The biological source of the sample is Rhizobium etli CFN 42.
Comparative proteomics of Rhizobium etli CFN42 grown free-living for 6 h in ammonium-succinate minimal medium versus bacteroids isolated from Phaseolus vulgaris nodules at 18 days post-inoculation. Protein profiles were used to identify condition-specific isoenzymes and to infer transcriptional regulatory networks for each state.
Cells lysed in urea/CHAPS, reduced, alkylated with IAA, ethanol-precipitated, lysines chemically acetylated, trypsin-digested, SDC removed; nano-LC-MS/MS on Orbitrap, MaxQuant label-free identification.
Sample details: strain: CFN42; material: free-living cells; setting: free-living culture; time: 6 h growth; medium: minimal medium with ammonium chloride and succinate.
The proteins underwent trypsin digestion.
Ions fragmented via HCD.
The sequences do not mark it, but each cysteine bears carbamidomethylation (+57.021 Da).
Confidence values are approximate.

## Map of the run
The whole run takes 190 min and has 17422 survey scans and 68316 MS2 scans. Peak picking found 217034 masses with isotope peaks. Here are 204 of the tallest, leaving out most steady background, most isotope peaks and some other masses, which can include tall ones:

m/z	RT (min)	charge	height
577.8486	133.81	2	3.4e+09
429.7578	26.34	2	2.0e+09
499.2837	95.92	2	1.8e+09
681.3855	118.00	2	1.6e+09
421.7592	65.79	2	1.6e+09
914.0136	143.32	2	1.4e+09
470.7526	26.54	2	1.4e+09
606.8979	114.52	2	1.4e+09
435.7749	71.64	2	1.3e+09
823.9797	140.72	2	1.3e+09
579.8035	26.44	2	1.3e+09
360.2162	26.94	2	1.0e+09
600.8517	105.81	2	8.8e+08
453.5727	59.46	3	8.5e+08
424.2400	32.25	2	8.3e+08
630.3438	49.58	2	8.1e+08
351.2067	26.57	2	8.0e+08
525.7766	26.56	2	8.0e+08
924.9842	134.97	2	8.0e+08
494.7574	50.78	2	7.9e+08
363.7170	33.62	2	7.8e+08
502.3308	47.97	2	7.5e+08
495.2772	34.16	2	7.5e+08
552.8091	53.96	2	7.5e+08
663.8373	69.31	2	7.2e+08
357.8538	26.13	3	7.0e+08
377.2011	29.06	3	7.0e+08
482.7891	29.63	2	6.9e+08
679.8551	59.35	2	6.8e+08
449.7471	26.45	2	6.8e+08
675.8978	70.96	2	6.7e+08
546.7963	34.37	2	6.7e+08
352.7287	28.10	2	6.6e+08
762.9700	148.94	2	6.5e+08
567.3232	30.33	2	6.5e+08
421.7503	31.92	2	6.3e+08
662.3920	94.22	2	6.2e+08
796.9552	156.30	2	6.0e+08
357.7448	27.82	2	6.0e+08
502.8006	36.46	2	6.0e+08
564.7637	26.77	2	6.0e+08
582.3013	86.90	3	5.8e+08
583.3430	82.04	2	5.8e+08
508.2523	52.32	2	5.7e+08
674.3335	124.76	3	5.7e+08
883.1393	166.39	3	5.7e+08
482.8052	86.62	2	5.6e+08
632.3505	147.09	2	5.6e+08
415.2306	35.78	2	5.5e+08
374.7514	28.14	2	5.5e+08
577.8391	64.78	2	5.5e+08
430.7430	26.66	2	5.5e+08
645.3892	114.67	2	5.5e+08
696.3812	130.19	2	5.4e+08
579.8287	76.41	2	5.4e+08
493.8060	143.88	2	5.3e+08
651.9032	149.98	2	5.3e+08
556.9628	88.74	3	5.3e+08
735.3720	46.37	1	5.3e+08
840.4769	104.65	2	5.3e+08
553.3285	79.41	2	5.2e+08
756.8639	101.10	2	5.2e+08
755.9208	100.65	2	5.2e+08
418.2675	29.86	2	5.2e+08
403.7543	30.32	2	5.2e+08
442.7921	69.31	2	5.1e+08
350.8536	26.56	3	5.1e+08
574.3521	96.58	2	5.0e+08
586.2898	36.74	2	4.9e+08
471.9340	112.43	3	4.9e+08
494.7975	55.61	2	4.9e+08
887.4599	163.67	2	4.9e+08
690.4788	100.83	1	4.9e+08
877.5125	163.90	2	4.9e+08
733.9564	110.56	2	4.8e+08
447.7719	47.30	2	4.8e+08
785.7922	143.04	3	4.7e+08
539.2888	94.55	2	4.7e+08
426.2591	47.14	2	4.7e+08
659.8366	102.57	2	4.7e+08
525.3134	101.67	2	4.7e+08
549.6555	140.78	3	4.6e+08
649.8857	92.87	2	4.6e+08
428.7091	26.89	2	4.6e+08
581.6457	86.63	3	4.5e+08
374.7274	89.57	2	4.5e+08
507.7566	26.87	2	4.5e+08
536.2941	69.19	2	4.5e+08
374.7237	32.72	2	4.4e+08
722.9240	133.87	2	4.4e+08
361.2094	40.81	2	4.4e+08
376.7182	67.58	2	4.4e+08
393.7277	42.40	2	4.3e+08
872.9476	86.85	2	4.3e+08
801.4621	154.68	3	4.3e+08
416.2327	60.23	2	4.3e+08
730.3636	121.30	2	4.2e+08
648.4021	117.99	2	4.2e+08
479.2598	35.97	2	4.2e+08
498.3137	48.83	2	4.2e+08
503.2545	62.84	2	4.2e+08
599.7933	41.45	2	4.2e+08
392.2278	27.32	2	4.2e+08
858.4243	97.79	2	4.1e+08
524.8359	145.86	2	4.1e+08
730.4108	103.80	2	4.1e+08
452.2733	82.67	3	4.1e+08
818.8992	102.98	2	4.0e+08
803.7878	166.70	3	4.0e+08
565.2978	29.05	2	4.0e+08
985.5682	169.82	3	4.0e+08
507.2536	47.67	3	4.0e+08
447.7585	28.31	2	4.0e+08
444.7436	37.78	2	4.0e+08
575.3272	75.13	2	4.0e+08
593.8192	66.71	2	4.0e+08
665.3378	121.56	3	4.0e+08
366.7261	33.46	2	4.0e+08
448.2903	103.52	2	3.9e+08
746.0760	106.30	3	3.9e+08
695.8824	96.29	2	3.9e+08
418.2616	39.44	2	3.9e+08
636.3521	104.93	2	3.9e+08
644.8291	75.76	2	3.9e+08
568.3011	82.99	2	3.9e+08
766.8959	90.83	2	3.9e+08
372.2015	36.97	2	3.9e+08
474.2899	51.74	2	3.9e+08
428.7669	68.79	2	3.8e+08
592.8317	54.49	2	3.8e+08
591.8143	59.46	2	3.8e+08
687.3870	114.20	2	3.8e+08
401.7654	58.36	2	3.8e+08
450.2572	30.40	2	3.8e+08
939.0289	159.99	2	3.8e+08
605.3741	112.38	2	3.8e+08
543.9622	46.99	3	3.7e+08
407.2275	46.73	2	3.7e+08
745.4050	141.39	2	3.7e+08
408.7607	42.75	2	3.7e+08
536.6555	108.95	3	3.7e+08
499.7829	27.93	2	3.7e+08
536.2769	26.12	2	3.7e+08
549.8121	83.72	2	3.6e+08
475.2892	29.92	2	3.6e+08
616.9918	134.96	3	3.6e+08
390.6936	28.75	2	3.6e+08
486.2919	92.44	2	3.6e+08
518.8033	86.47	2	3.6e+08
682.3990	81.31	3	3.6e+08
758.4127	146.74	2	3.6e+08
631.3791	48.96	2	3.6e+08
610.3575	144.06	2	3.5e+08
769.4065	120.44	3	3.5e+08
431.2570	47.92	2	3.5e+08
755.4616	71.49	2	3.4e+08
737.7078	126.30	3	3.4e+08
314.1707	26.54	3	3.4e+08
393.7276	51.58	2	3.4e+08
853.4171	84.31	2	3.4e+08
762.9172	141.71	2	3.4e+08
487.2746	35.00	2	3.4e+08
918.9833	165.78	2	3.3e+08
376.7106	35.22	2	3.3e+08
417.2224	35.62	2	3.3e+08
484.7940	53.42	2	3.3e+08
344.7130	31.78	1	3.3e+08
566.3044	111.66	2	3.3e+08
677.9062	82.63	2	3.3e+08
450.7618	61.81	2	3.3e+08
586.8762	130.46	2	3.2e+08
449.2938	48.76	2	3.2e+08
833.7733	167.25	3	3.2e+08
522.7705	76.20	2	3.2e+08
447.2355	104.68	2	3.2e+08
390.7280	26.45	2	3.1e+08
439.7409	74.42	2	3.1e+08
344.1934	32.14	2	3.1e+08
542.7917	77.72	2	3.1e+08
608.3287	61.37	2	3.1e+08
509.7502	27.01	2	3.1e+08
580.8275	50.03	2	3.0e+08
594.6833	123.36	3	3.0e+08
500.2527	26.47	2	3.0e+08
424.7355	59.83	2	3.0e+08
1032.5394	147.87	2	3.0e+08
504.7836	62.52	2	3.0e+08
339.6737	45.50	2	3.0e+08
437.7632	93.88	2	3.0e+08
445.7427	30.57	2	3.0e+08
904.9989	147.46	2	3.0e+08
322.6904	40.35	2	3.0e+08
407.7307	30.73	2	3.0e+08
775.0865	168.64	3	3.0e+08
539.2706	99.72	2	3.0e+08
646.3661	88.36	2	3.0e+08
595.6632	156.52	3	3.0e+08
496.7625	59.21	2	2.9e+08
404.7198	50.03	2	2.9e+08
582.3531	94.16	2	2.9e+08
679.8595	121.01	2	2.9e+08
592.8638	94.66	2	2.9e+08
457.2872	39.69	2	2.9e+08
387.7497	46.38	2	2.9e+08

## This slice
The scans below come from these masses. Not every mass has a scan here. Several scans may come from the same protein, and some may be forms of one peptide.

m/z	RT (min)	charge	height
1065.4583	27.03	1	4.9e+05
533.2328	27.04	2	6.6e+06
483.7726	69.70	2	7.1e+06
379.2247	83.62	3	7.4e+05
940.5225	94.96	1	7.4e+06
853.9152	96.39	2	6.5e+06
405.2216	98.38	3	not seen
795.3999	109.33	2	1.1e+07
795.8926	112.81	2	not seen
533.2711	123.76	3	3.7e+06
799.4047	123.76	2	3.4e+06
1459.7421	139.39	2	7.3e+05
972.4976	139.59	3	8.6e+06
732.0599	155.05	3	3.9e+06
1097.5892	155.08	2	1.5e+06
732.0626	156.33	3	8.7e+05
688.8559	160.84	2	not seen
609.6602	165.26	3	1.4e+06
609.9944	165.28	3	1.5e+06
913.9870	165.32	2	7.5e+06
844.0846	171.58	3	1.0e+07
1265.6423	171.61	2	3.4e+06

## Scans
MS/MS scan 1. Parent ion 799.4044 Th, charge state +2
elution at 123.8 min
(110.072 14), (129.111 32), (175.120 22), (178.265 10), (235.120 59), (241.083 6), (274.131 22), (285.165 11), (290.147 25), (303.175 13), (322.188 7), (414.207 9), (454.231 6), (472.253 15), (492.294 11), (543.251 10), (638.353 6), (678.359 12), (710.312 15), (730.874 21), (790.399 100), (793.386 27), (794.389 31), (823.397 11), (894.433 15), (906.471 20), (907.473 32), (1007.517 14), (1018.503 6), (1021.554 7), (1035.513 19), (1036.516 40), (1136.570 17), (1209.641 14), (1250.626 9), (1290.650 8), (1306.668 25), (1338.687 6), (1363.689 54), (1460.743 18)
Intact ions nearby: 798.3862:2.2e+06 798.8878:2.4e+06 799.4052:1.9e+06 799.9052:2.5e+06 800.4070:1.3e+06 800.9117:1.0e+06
Call: HPGGLELAIGTFDDR - 99%
Protein: Hypothetical conserved protein (RHE_CH01421, Q2KAB2)
Ion assignments: 175.120 -> y1 | 290.147 -> y2 | 710.312 -> y6 | 823.397 -> y7 | 894.433 -> y8 | 1007.517 -> y9 | 1136.570 -> y10 | 1306.668 -> y12 | 1363.689 -> y13 | 1460.743 -> y14 | 730.874 -> y14^2+ | 235.120 -> b2 | 274.131 -> b3-H2O | 1290.650 -> b13-H2O | 790.399 -> prec-H2O^2+ | 454.231 -> int(PGGLE) | 110.072 -> imm. H

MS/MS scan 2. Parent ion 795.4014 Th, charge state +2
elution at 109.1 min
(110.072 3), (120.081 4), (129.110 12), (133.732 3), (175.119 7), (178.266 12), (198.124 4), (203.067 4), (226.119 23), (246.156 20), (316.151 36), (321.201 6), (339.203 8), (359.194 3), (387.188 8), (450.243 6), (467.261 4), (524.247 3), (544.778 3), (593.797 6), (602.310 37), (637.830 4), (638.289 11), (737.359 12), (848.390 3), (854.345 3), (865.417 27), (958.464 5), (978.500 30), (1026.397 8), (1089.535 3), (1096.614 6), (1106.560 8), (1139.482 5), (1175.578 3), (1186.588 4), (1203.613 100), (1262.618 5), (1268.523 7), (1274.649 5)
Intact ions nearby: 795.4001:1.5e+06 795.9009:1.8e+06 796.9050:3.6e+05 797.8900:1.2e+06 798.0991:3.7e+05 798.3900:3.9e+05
Call: SDLAPQIQVNYDAR - 99%
Protein: Hypothetical conserved protein (RHE_CH01421, Q2KAB2)
Ion assignments: 175.119 -> y1 | 246.156 -> y2 | 524.247 -> y4 | 638.289 -> y5 | 737.359 -> y6 | 865.417 -> y7 | 978.500 -> y8 | 1106.560 -> y9 | 1203.613 -> y10 | 602.310 -> y10^2+ | 1274.649 -> y11 | 637.830 -> y11^2+ | 203.067 -> b2 | 316.151 -> b3 | 387.188 -> b4 | 848.390 -> y7-NH3 | 1089.535 -> y9-NH3 | 544.778 -> y9-H2O^2+ | 1186.588 -> y10-NH3 | 593.797 -> y10-NH3^2+ | 359.194 -> a4 | 198.124 -> int(PQ-CO) | 226.119 -> int(PQ) | 339.203 -> int(PQI) | 467.261 -> int(PQIQ)

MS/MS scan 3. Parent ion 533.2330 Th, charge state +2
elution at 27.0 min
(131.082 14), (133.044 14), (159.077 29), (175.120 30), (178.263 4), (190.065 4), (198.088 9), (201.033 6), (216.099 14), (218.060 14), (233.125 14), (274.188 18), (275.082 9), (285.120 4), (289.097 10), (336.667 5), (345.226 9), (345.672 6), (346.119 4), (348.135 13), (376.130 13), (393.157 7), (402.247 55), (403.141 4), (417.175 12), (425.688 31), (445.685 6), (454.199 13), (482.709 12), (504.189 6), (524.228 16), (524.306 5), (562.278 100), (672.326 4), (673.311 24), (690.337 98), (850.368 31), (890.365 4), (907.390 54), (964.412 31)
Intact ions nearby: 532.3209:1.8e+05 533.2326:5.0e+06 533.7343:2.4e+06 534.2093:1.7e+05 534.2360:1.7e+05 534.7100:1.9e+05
Call: TGGCQCGAVR - 99%
Protein: Hypothetical conserved protein (RHE_CH01421, Q2KAB2)
Ion assignments: 175.120 -> y1 | 274.188 -> y2 | 345.226 -> y3 | 402.247 -> y4 | 562.278 -> y5 | 690.337 -> y6 | 345.672 -> y6^2+ | 850.368 -> y7 | 425.688 -> y7^2+ | 907.390 -> y8 | 454.199 -> y8^2+ | 964.412 -> y9 | 482.709 -> y9^2+ | 159.077 -> b2 | 216.099 -> b3 | 376.130 -> b4 | 504.189 -> b5 | 673.311 -> y6-NH3 | 417.175 -> y7-NH3^2+ | 890.365 -> y8-NH3 | 445.685 -> y8-NH3^2+ | 198.088 -> b3-H2O | 131.082 -> a2 | 348.135 -> a4 | 524.228 -> prec-H2O^2+ | 190.065 -> int(GC-CO) | 218.060 -> int(GC) | 275.082 -> int(GGC) | 289.097 -> int(CQ) | 346.119 -> int(GCQ) | 403.141 -> int(GGCQ) | 133.044 -> imm. C(cam)

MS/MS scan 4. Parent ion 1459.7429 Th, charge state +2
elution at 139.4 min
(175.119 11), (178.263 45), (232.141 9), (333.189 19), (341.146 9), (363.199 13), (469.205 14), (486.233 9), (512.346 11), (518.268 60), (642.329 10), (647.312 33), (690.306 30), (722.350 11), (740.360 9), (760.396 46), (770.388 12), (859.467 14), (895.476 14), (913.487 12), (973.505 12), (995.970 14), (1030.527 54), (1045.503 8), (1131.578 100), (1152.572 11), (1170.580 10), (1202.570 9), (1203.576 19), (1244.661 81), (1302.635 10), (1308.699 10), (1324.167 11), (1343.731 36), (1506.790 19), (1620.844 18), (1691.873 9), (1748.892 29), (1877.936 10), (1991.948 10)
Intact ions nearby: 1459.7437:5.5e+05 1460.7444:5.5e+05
Call: VVSLIVSDIPGDNPAHVASGPTVPDDSTR with an M+3 precursor - 45%; VVSLIVSDIPGDN(deam)PAHVASGPTVPDDSTR with an M+2 precursor - 15%
Protein: Hydroxypyruvate reductase protein (ttuD, Q2K997), if the peptide is right
Ion assignments, assuming the first: 175.119 -> y1 | 363.199 -> y3 | 690.306 -> y6 | 1202.570 -> y12 | 512.346 -> b5 | 1203.576 -> y12 13C

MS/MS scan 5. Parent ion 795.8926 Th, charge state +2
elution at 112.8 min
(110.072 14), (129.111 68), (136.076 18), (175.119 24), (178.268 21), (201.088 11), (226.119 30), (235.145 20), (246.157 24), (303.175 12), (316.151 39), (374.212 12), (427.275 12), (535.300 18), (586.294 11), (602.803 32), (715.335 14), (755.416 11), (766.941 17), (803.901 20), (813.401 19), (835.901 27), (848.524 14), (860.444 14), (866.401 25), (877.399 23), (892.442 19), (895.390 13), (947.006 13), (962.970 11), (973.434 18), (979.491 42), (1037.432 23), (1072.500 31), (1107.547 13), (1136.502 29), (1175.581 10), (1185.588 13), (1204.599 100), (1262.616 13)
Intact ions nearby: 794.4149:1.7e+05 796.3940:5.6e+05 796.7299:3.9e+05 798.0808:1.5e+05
Relative to scan 2, the neutral mass is about 0.98 Da heavier. Shared peaks include that scan's b3, y1 and y2. Moved by the same mass, divided by the ion's charge: that scan's y7 to 866.401, y8 to 979.491, y9 to 1107.547, y10 to 1204.599, y10^2+ to 602.803.
Call: SDLAPQIQ(deam)VNYDAR - 50%; SDLAPQIQVN(deam)YDAR - 45%
Protein: Hypothetical conserved protein (RHE_CH01421, Q2KAB2)
Ion assignments, assuming the first: 175.119 -> y1 | 246.157 -> y2 | 866.401 -> y7 | 979.491 -> y8 | 1107.547 -> y9 | 1204.599 -> y10 | 602.803 -> y10^2+ | 316.151 -> b3 | 136.076 -> imm. Y

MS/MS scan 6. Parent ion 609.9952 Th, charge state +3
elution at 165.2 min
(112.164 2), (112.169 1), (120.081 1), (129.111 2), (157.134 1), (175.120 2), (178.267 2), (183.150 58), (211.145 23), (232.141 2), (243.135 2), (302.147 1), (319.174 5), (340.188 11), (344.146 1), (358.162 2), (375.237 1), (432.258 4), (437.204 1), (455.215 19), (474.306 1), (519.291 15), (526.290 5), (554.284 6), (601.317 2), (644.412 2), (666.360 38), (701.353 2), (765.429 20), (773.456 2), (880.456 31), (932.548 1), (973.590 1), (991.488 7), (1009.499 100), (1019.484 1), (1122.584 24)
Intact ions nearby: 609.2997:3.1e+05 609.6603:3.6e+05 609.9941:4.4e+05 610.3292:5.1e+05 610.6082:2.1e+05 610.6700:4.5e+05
Call: ALESAWEGPIEGLVVTR with an M+1 precursor - 80%
Protein: Hydroxypyruvate reductase protein (ttuD, Q2K997), if the peptide is right
Ion assignments: 175.120 -> y1 | 375.237 -> y3 | 474.306 -> y4 | 644.412 -> y6 | 773.456 -> y7 | 157.134 -> a2

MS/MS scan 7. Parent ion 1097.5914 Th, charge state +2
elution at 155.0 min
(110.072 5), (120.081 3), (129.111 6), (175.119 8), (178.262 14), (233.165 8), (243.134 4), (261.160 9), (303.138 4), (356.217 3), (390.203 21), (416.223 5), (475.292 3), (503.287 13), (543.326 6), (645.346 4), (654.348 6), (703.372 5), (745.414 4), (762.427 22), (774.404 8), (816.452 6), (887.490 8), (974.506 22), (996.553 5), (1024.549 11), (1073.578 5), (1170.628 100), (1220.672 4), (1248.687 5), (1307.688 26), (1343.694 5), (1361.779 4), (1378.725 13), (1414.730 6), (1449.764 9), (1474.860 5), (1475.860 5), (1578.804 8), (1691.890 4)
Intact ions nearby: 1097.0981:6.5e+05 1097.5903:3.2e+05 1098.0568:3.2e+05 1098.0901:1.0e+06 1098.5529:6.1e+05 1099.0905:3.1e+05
Call: FIEIIEAAHPVPDAVGFAAAR - 99%
Protein: Hydroxypyruvate reductase protein (ttuD, Q2K997)
Ion assignments: 175.119 -> y1 | 762.427 -> y8 | 974.506 -> y10 | 1073.578 -> y11 | 1170.628 -> y12 | 1307.688 -> y13 | 654.348 -> y13^2+ | 1378.725 -> y14 | 1449.764 -> y15 | 1578.804 -> y16 | 1691.890 -> y17 | 261.160 -> b2 | 390.203 -> b3 | 503.287 -> b4 | 745.414 -> b6 | 816.452 -> b7 | 887.490 -> b8 | 1024.549 -> b9 | 1220.672 -> b11 | 645.346 -> y13-H2O^2+ | 1414.730 -> b13-H2O | 233.165 -> a2 | 475.292 -> a4 | 996.553 -> a9 | 243.134 -> int(IE) | 356.217 -> int(IEI) | 110.072 -> imm. H | 120.081 -> imm. F

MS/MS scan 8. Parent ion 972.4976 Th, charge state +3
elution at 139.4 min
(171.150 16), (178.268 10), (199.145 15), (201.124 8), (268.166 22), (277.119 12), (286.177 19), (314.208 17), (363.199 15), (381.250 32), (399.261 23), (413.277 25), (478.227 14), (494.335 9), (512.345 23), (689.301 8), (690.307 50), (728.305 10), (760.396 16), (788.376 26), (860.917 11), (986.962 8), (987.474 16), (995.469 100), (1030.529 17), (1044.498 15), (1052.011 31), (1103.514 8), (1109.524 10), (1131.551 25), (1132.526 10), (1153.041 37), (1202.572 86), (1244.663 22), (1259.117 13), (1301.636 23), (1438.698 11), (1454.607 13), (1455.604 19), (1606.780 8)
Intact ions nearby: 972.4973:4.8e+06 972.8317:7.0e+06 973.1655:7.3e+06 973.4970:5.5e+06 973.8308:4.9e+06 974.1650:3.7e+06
Call: VVSLIVSDIPGDNPAHVASGPTVPDDSTR - 99%
Protein: Hydroxypyruvate reductase protein (ttuD, Q2K997)
Ion assignments: 363.199 -> y3 | 478.227 -> y4 | 690.307 -> y6 | 987.474 -> y9 | 1044.498 -> y10 | 1202.572 -> y12 | 1301.636 -> y13 | 1438.698 -> y14 | 1606.780 -> y16 | 860.917 -> y17^2+ | 995.469 -> y20^2+ | 1052.011 -> y21^2+ | 1109.524 -> y22^2+ | 1153.041 -> y23^2+ | 1259.117 -> y25^2+ | 199.145 -> b2 | 286.177 -> b3 | 399.261 -> b4 | 512.345 -> b5 | 986.962 -> y20-NH3^2+ | 268.166 -> b3-H2O | 381.250 -> b4-H2O | 494.335 -> b5-H2O | 171.150 -> a2 | 201.124 -> int(SL) | 314.208 -> int(SLI) | 413.277 -> int(VSLI)

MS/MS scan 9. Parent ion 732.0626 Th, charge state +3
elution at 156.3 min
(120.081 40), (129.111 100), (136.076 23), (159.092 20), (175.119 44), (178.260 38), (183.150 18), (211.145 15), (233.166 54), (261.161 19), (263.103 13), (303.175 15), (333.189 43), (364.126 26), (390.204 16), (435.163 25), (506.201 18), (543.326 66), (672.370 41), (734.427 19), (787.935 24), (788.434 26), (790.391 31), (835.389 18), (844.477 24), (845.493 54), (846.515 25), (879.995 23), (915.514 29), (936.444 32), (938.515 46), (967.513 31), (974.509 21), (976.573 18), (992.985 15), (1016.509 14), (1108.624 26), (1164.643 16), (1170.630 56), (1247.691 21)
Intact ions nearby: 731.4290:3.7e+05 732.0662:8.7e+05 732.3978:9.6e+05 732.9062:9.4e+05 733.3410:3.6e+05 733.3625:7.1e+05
The same neutral mass as scan 7, in a different charge state. Shared peaks include that scan's b2, b3, y1, y10 and y12.
Call: FIEIIEAAHPVPDAVGFAAAR - 90%
Protein: Hydroxypyruvate reductase protein (ttuD, Q2K997)
Ion assignments: 175.119 -> y1 | 974.509 -> y10 | 1170.630 -> y12 | 967.513 -> y19^2+ | 261.161 -> b2 | 390.204 -> b3 | 233.166 -> a2 | 120.081 -> imm. F

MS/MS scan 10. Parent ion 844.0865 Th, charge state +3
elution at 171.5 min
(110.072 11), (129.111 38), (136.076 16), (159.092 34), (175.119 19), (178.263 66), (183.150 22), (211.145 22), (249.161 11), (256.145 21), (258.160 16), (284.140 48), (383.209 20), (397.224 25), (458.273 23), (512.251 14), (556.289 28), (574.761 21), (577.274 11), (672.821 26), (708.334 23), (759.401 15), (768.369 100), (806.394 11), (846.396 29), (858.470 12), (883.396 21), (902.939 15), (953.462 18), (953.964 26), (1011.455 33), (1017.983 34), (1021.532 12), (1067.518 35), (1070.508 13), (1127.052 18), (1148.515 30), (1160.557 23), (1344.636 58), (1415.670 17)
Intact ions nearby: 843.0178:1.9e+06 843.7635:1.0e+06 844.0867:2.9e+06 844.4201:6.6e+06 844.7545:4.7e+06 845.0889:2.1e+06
Call: LPWVETIFEAPVHQDPDFYAR - 99%
Protein: Hypothetical conserved protein (RHE_CH01421, Q2KAB2)
Ion assignments: 175.119 -> y1 | 556.289 -> y4 | 768.369 -> y6 | 883.396 -> y7 | 1011.455 -> y8 | 1148.515 -> y9 | 574.761 -> y9^2+ | 1344.636 -> y11 | 672.821 -> y11^2+ | 1415.670 -> y12 | 708.334 -> y12^2+ | 846.396 -> y14^2+ | 902.939 -> y15^2+ | 953.462 -> y16^2+ | 1017.983 -> y17^2+ | 1067.518 -> y18^2+ | 1160.557 -> y19^2+ | 806.394 -> y20^3+ | 211.145 -> b2 | 397.224 -> b3 | 183.150 -> a2 | 256.145 -> int(PW-CO) | 284.140 -> int(PW) | 383.209 -> int(PWV) | 512.251 -> int(PWVE) | 577.274 -> int(PVHQD) | 110.072 -> imm. H | 136.076 -> imm. Y | 159.092 -> imm. W | 953.964 -> y16^2+ 13C

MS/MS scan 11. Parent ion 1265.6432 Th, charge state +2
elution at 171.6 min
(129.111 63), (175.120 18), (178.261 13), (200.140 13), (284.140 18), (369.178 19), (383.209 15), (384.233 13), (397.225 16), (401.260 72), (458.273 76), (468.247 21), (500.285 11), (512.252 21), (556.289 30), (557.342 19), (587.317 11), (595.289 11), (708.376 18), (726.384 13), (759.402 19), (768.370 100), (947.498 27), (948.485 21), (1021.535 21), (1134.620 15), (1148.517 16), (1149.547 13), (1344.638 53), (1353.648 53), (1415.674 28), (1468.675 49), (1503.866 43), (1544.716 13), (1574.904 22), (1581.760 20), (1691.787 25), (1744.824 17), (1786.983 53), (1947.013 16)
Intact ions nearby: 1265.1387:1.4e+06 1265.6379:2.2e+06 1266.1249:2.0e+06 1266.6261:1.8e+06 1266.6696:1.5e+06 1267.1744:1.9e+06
Call: LPWVETIFEAPVHKDPDFYAR - 90%
Protein: a variant or close relative of Hypothetical conserved protein (RHE_CH01421, Q2KAB2)
Ion assignments: 175.120 -> y1 | 556.289 -> y4 | 768.370 -> y6 | 397.225 -> b3 | 726.384 -> b6 | 708.376 -> b6-H2O

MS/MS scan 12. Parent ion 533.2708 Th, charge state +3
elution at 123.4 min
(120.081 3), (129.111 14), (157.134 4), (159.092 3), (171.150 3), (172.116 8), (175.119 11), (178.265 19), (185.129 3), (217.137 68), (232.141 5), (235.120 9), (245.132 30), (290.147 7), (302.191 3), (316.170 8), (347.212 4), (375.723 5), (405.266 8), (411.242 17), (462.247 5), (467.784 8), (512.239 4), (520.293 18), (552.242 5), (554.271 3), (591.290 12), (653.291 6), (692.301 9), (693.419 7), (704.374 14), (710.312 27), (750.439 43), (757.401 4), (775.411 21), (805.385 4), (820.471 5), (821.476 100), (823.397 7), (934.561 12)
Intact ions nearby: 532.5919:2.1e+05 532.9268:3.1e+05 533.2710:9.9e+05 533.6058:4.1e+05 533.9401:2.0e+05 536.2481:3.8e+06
Same neutral mass as scan 1, at another charge and at about the same time. Recurring here: scan 1's b2, y1, y2, y6 and y7.
Call: HPGGLELAIGTFDDR - 99%
Protein: Hypothetical conserved protein (RHE_CH01421, Q2KAB2)
Ion assignments: 175.119 -> y1 | 290.147 -> y2 | 552.242 -> y4 | 653.291 -> y5 | 710.312 -> y6 | 823.397 -> y7 | 235.120 -> b2 | 462.247 -> b5 | 591.290 -> b6 | 704.374 -> b7 | 775.411 -> b8 | 692.301 -> y6-H2O | 805.385 -> y7-H2O | 757.401 -> b8-H2O | 120.081 -> imm. F

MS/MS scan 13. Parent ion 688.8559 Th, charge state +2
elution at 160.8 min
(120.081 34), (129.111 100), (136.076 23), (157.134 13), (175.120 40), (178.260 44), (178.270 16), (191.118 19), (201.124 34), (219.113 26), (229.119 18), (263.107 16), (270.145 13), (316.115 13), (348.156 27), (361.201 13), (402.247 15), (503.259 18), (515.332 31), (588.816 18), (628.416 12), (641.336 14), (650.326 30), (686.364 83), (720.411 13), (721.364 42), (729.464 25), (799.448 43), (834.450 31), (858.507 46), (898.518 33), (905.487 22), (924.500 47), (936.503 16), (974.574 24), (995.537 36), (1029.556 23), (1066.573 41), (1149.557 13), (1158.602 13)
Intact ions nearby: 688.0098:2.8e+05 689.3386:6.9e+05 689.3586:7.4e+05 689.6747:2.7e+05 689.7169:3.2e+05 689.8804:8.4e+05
Call: FAEMVIPVEWR - 99%
Protein: Acyltransferase protein (RHE_CH03878, Q2K3G2)
Ion assignments: 175.120 -> y1 | 361.201 -> y2 | 686.364 -> y5 | 799.448 -> y6 | 898.518 -> y7 | 1029.556 -> y8 | 1158.602 -> y9 | 219.113 -> b2 | 348.156 -> b3 | 191.118 -> a2 | 120.081 -> imm. F

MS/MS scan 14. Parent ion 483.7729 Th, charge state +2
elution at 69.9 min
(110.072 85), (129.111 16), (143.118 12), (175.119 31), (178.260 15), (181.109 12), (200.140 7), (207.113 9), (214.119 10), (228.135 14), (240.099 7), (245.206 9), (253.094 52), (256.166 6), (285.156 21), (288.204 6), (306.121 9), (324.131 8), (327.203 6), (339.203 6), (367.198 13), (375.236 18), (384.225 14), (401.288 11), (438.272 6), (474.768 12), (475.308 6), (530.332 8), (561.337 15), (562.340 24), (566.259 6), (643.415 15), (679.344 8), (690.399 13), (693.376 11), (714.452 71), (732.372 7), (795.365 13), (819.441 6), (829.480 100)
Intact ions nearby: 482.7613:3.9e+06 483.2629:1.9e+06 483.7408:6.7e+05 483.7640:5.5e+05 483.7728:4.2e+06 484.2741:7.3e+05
Call: HDALEIIR - 99%
Protein: Hydroxypyruvate reductase protein (ttuD, Q2K997)
Ion assignments: 175.119 -> y1 | 288.204 -> y2 | 401.288 -> y3 | 530.332 -> y4 | 643.415 -> y5 | 714.452 -> y6 | 829.480 -> y7 | 253.094 -> b2 | 324.131 -> b3 | 566.259 -> b5 | 679.344 -> b6 | 306.121 -> b3-H2O | 474.768 -> prec-H2O^2+ | 110.072 -> imm. H

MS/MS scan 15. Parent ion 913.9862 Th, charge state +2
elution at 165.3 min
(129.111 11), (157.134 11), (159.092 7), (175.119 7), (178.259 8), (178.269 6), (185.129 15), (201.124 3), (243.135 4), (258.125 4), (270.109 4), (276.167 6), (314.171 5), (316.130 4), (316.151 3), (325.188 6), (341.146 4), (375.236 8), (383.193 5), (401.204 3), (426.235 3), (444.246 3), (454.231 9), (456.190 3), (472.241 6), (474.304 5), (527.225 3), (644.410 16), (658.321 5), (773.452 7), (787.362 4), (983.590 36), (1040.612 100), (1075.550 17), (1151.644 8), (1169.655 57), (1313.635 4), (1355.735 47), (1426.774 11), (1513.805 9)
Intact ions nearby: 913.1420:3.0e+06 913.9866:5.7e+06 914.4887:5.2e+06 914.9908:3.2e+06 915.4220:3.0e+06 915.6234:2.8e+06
Call: ALESAWEGPIEGLVVTR - 99%
Protein: Hydroxypyruvate reductase protein (ttuD, Q2K997)
Ion assignments: 175.119 -> y1 | 276.167 -> y2 | 375.236 -> y3 | 474.304 -> y4 | 644.410 -> y6 | 773.452 -> y7 | 983.590 -> y9 | 1040.612 -> y10 | 1169.655 -> y11 | 1355.735 -> y12 | 1426.774 -> y13 | 1513.805 -> y14 | 185.129 -> b2 | 314.171 -> b3 | 401.204 -> b4 | 472.241 -> b5 | 658.321 -> b6 | 787.362 -> b7 | 1151.644 -> y11-H2O | 383.193 -> b4-H2O | 454.231 -> b5-H2O | 157.134 -> a2 | 444.246 -> a5 | 201.124 -> int(VT) | 243.135 -> int(LE) | 258.125 -> int(AW) | 316.130 -> int(WE) | 159.092 -> imm. W

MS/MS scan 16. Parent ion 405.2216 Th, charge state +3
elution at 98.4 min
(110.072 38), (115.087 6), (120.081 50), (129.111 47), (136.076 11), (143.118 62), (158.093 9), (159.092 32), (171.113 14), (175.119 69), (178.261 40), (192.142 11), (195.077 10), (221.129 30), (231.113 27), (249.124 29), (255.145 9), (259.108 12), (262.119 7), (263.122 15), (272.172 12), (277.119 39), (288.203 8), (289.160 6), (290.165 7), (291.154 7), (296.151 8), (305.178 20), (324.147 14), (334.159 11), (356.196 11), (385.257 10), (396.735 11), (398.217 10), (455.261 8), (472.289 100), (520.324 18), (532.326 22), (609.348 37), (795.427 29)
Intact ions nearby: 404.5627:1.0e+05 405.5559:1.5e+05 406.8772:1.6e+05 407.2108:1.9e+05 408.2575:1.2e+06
Call: AVTFWHPSIR - 99%
Protein: Probable nitrate/sulfonate ABC transporter, permease protein (RHE_CH03296, Q2K526)
Ion assignments: 175.119 -> y1 | 288.203 -> y2 | 472.289 -> y4 | 609.348 -> y5 | 305.178 -> y5^2+ | 795.427 -> y6 | 398.217 -> y6^2+ | 171.113 -> b2 | 158.093 -> y1-NH3 | 455.261 -> y4-NH3 | 143.118 -> a2 | 221.129 -> int(TF-CO) | 231.113 -> int(TF-H2O) | 249.124 -> int(TF) | 296.151 -> int(WH-CO) | 324.147 -> int(WH) | 110.072 -> imm. H | 120.081 -> imm. F | 159.092 -> imm. W

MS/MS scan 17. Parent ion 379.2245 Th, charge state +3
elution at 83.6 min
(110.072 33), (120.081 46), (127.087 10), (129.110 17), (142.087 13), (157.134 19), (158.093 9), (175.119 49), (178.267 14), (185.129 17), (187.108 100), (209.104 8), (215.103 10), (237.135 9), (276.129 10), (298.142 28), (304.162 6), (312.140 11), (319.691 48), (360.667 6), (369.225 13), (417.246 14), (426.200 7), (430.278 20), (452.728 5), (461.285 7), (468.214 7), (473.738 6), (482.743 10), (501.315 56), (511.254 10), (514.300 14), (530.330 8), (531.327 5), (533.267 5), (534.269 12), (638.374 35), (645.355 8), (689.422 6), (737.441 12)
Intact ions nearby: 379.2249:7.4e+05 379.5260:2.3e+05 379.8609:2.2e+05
Call: DVALVHAAIAR - 99%
Protein: Hydroxypyruvate reductase protein (ttuD, Q2K997)
Ion assignments: 175.119 -> y1 | 430.278 -> y4 | 501.315 -> y5 | 638.374 -> y6 | 319.691 -> y6^2+ | 737.441 -> y7 | 369.225 -> y7^2+ | 461.285 -> y9^2+ | 215.103 -> b2 | 158.093 -> y1-NH3 | 187.108 -> a2 | 157.134 -> int(AL-CO) | 185.129 -> int(AL) | 209.104 -> int(HA) | 237.135 -> int(VH) | 110.072 -> imm. H

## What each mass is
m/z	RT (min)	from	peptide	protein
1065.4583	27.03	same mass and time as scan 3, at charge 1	TGGCQCGAVR	Hypothetical conserved protein (Q2KAB2)
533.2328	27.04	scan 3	TGGCQCGAVR	Hypothetical conserved protein (Q2KAB2)
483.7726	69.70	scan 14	HDALEIIR	ttuD
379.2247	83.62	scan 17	DVALVHAAIAR	ttuD
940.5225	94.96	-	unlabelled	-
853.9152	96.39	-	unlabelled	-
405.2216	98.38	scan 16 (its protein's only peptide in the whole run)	AVTFWHPSIR	Probable nitrate/sulfonate ABC transporter, permease protein (Q2K526) (rests on one peptide)
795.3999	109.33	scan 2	SDLAPQIQVNYDAR	Hypothetical conserved protein (Q2KAB2)
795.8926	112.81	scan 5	SDLAPQIQ(deam)VNYDAR (site uncertain)	Hypothetical conserved protein (Q2KAB2)
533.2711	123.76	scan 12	HPGGLELAIGTFDDR	Hypothetical conserved protein (Q2KAB2)
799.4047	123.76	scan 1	HPGGLELAIGTFDDR	Hypothetical conserved protein (Q2KAB2)
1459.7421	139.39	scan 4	VVSLIVSDIPGDNPAHVASGPTVPDDSTR with an M+3 precursor (only a guess)	ttuD, if the peptide is right
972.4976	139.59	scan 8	VVSLIVSDIPGDNPAHVASGPTVPDDSTR	ttuD
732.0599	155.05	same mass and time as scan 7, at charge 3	FIEIIEAAHPVPDAVGFAAAR	ttuD
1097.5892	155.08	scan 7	FIEIIEAAHPVPDAVGFAAAR	ttuD
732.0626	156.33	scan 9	FIEIIEAAHPVPDAVGFAAAR	ttuD
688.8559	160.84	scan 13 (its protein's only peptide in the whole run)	FAEMVIPVEWR	Acyltransferase protein (Q2K3G2) (rests on one peptide)
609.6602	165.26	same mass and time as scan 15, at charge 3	ALESAWEGPIEGLVVTR	ttuD
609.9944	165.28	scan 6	ALESAWEGPIEGLVVTR with an M+1 precursor (uncertain)	ttuD, if the peptide is right
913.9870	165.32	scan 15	ALESAWEGPIEGLVVTR	ttuD
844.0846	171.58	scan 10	LPWVETIFEAPVHQDPDFYAR	Hypothetical conserved protein (Q2KAB2)
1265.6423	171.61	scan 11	LPWVETIFEAPVHKDPDFYAR	a variant or close relative of Hypothetical conserved protein (Q2KAB2)

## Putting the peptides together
- Scans 1, 2, 3, 5, 10, 11 and 12: 5 peptides of Hypothetical conserved protein (RHE_CH01421, Q2KAB2) or of its close relatives.
- Scans 7, 8, 9, 14, 15 and 17: 5 peptides of Hydroxypyruvate reductase protein (ttuD, Q2K997). These scans cover residues 54-70, 79-99, 178-214 and 285-295 of its 421 residues. Scans 4 and 6 may belong here too.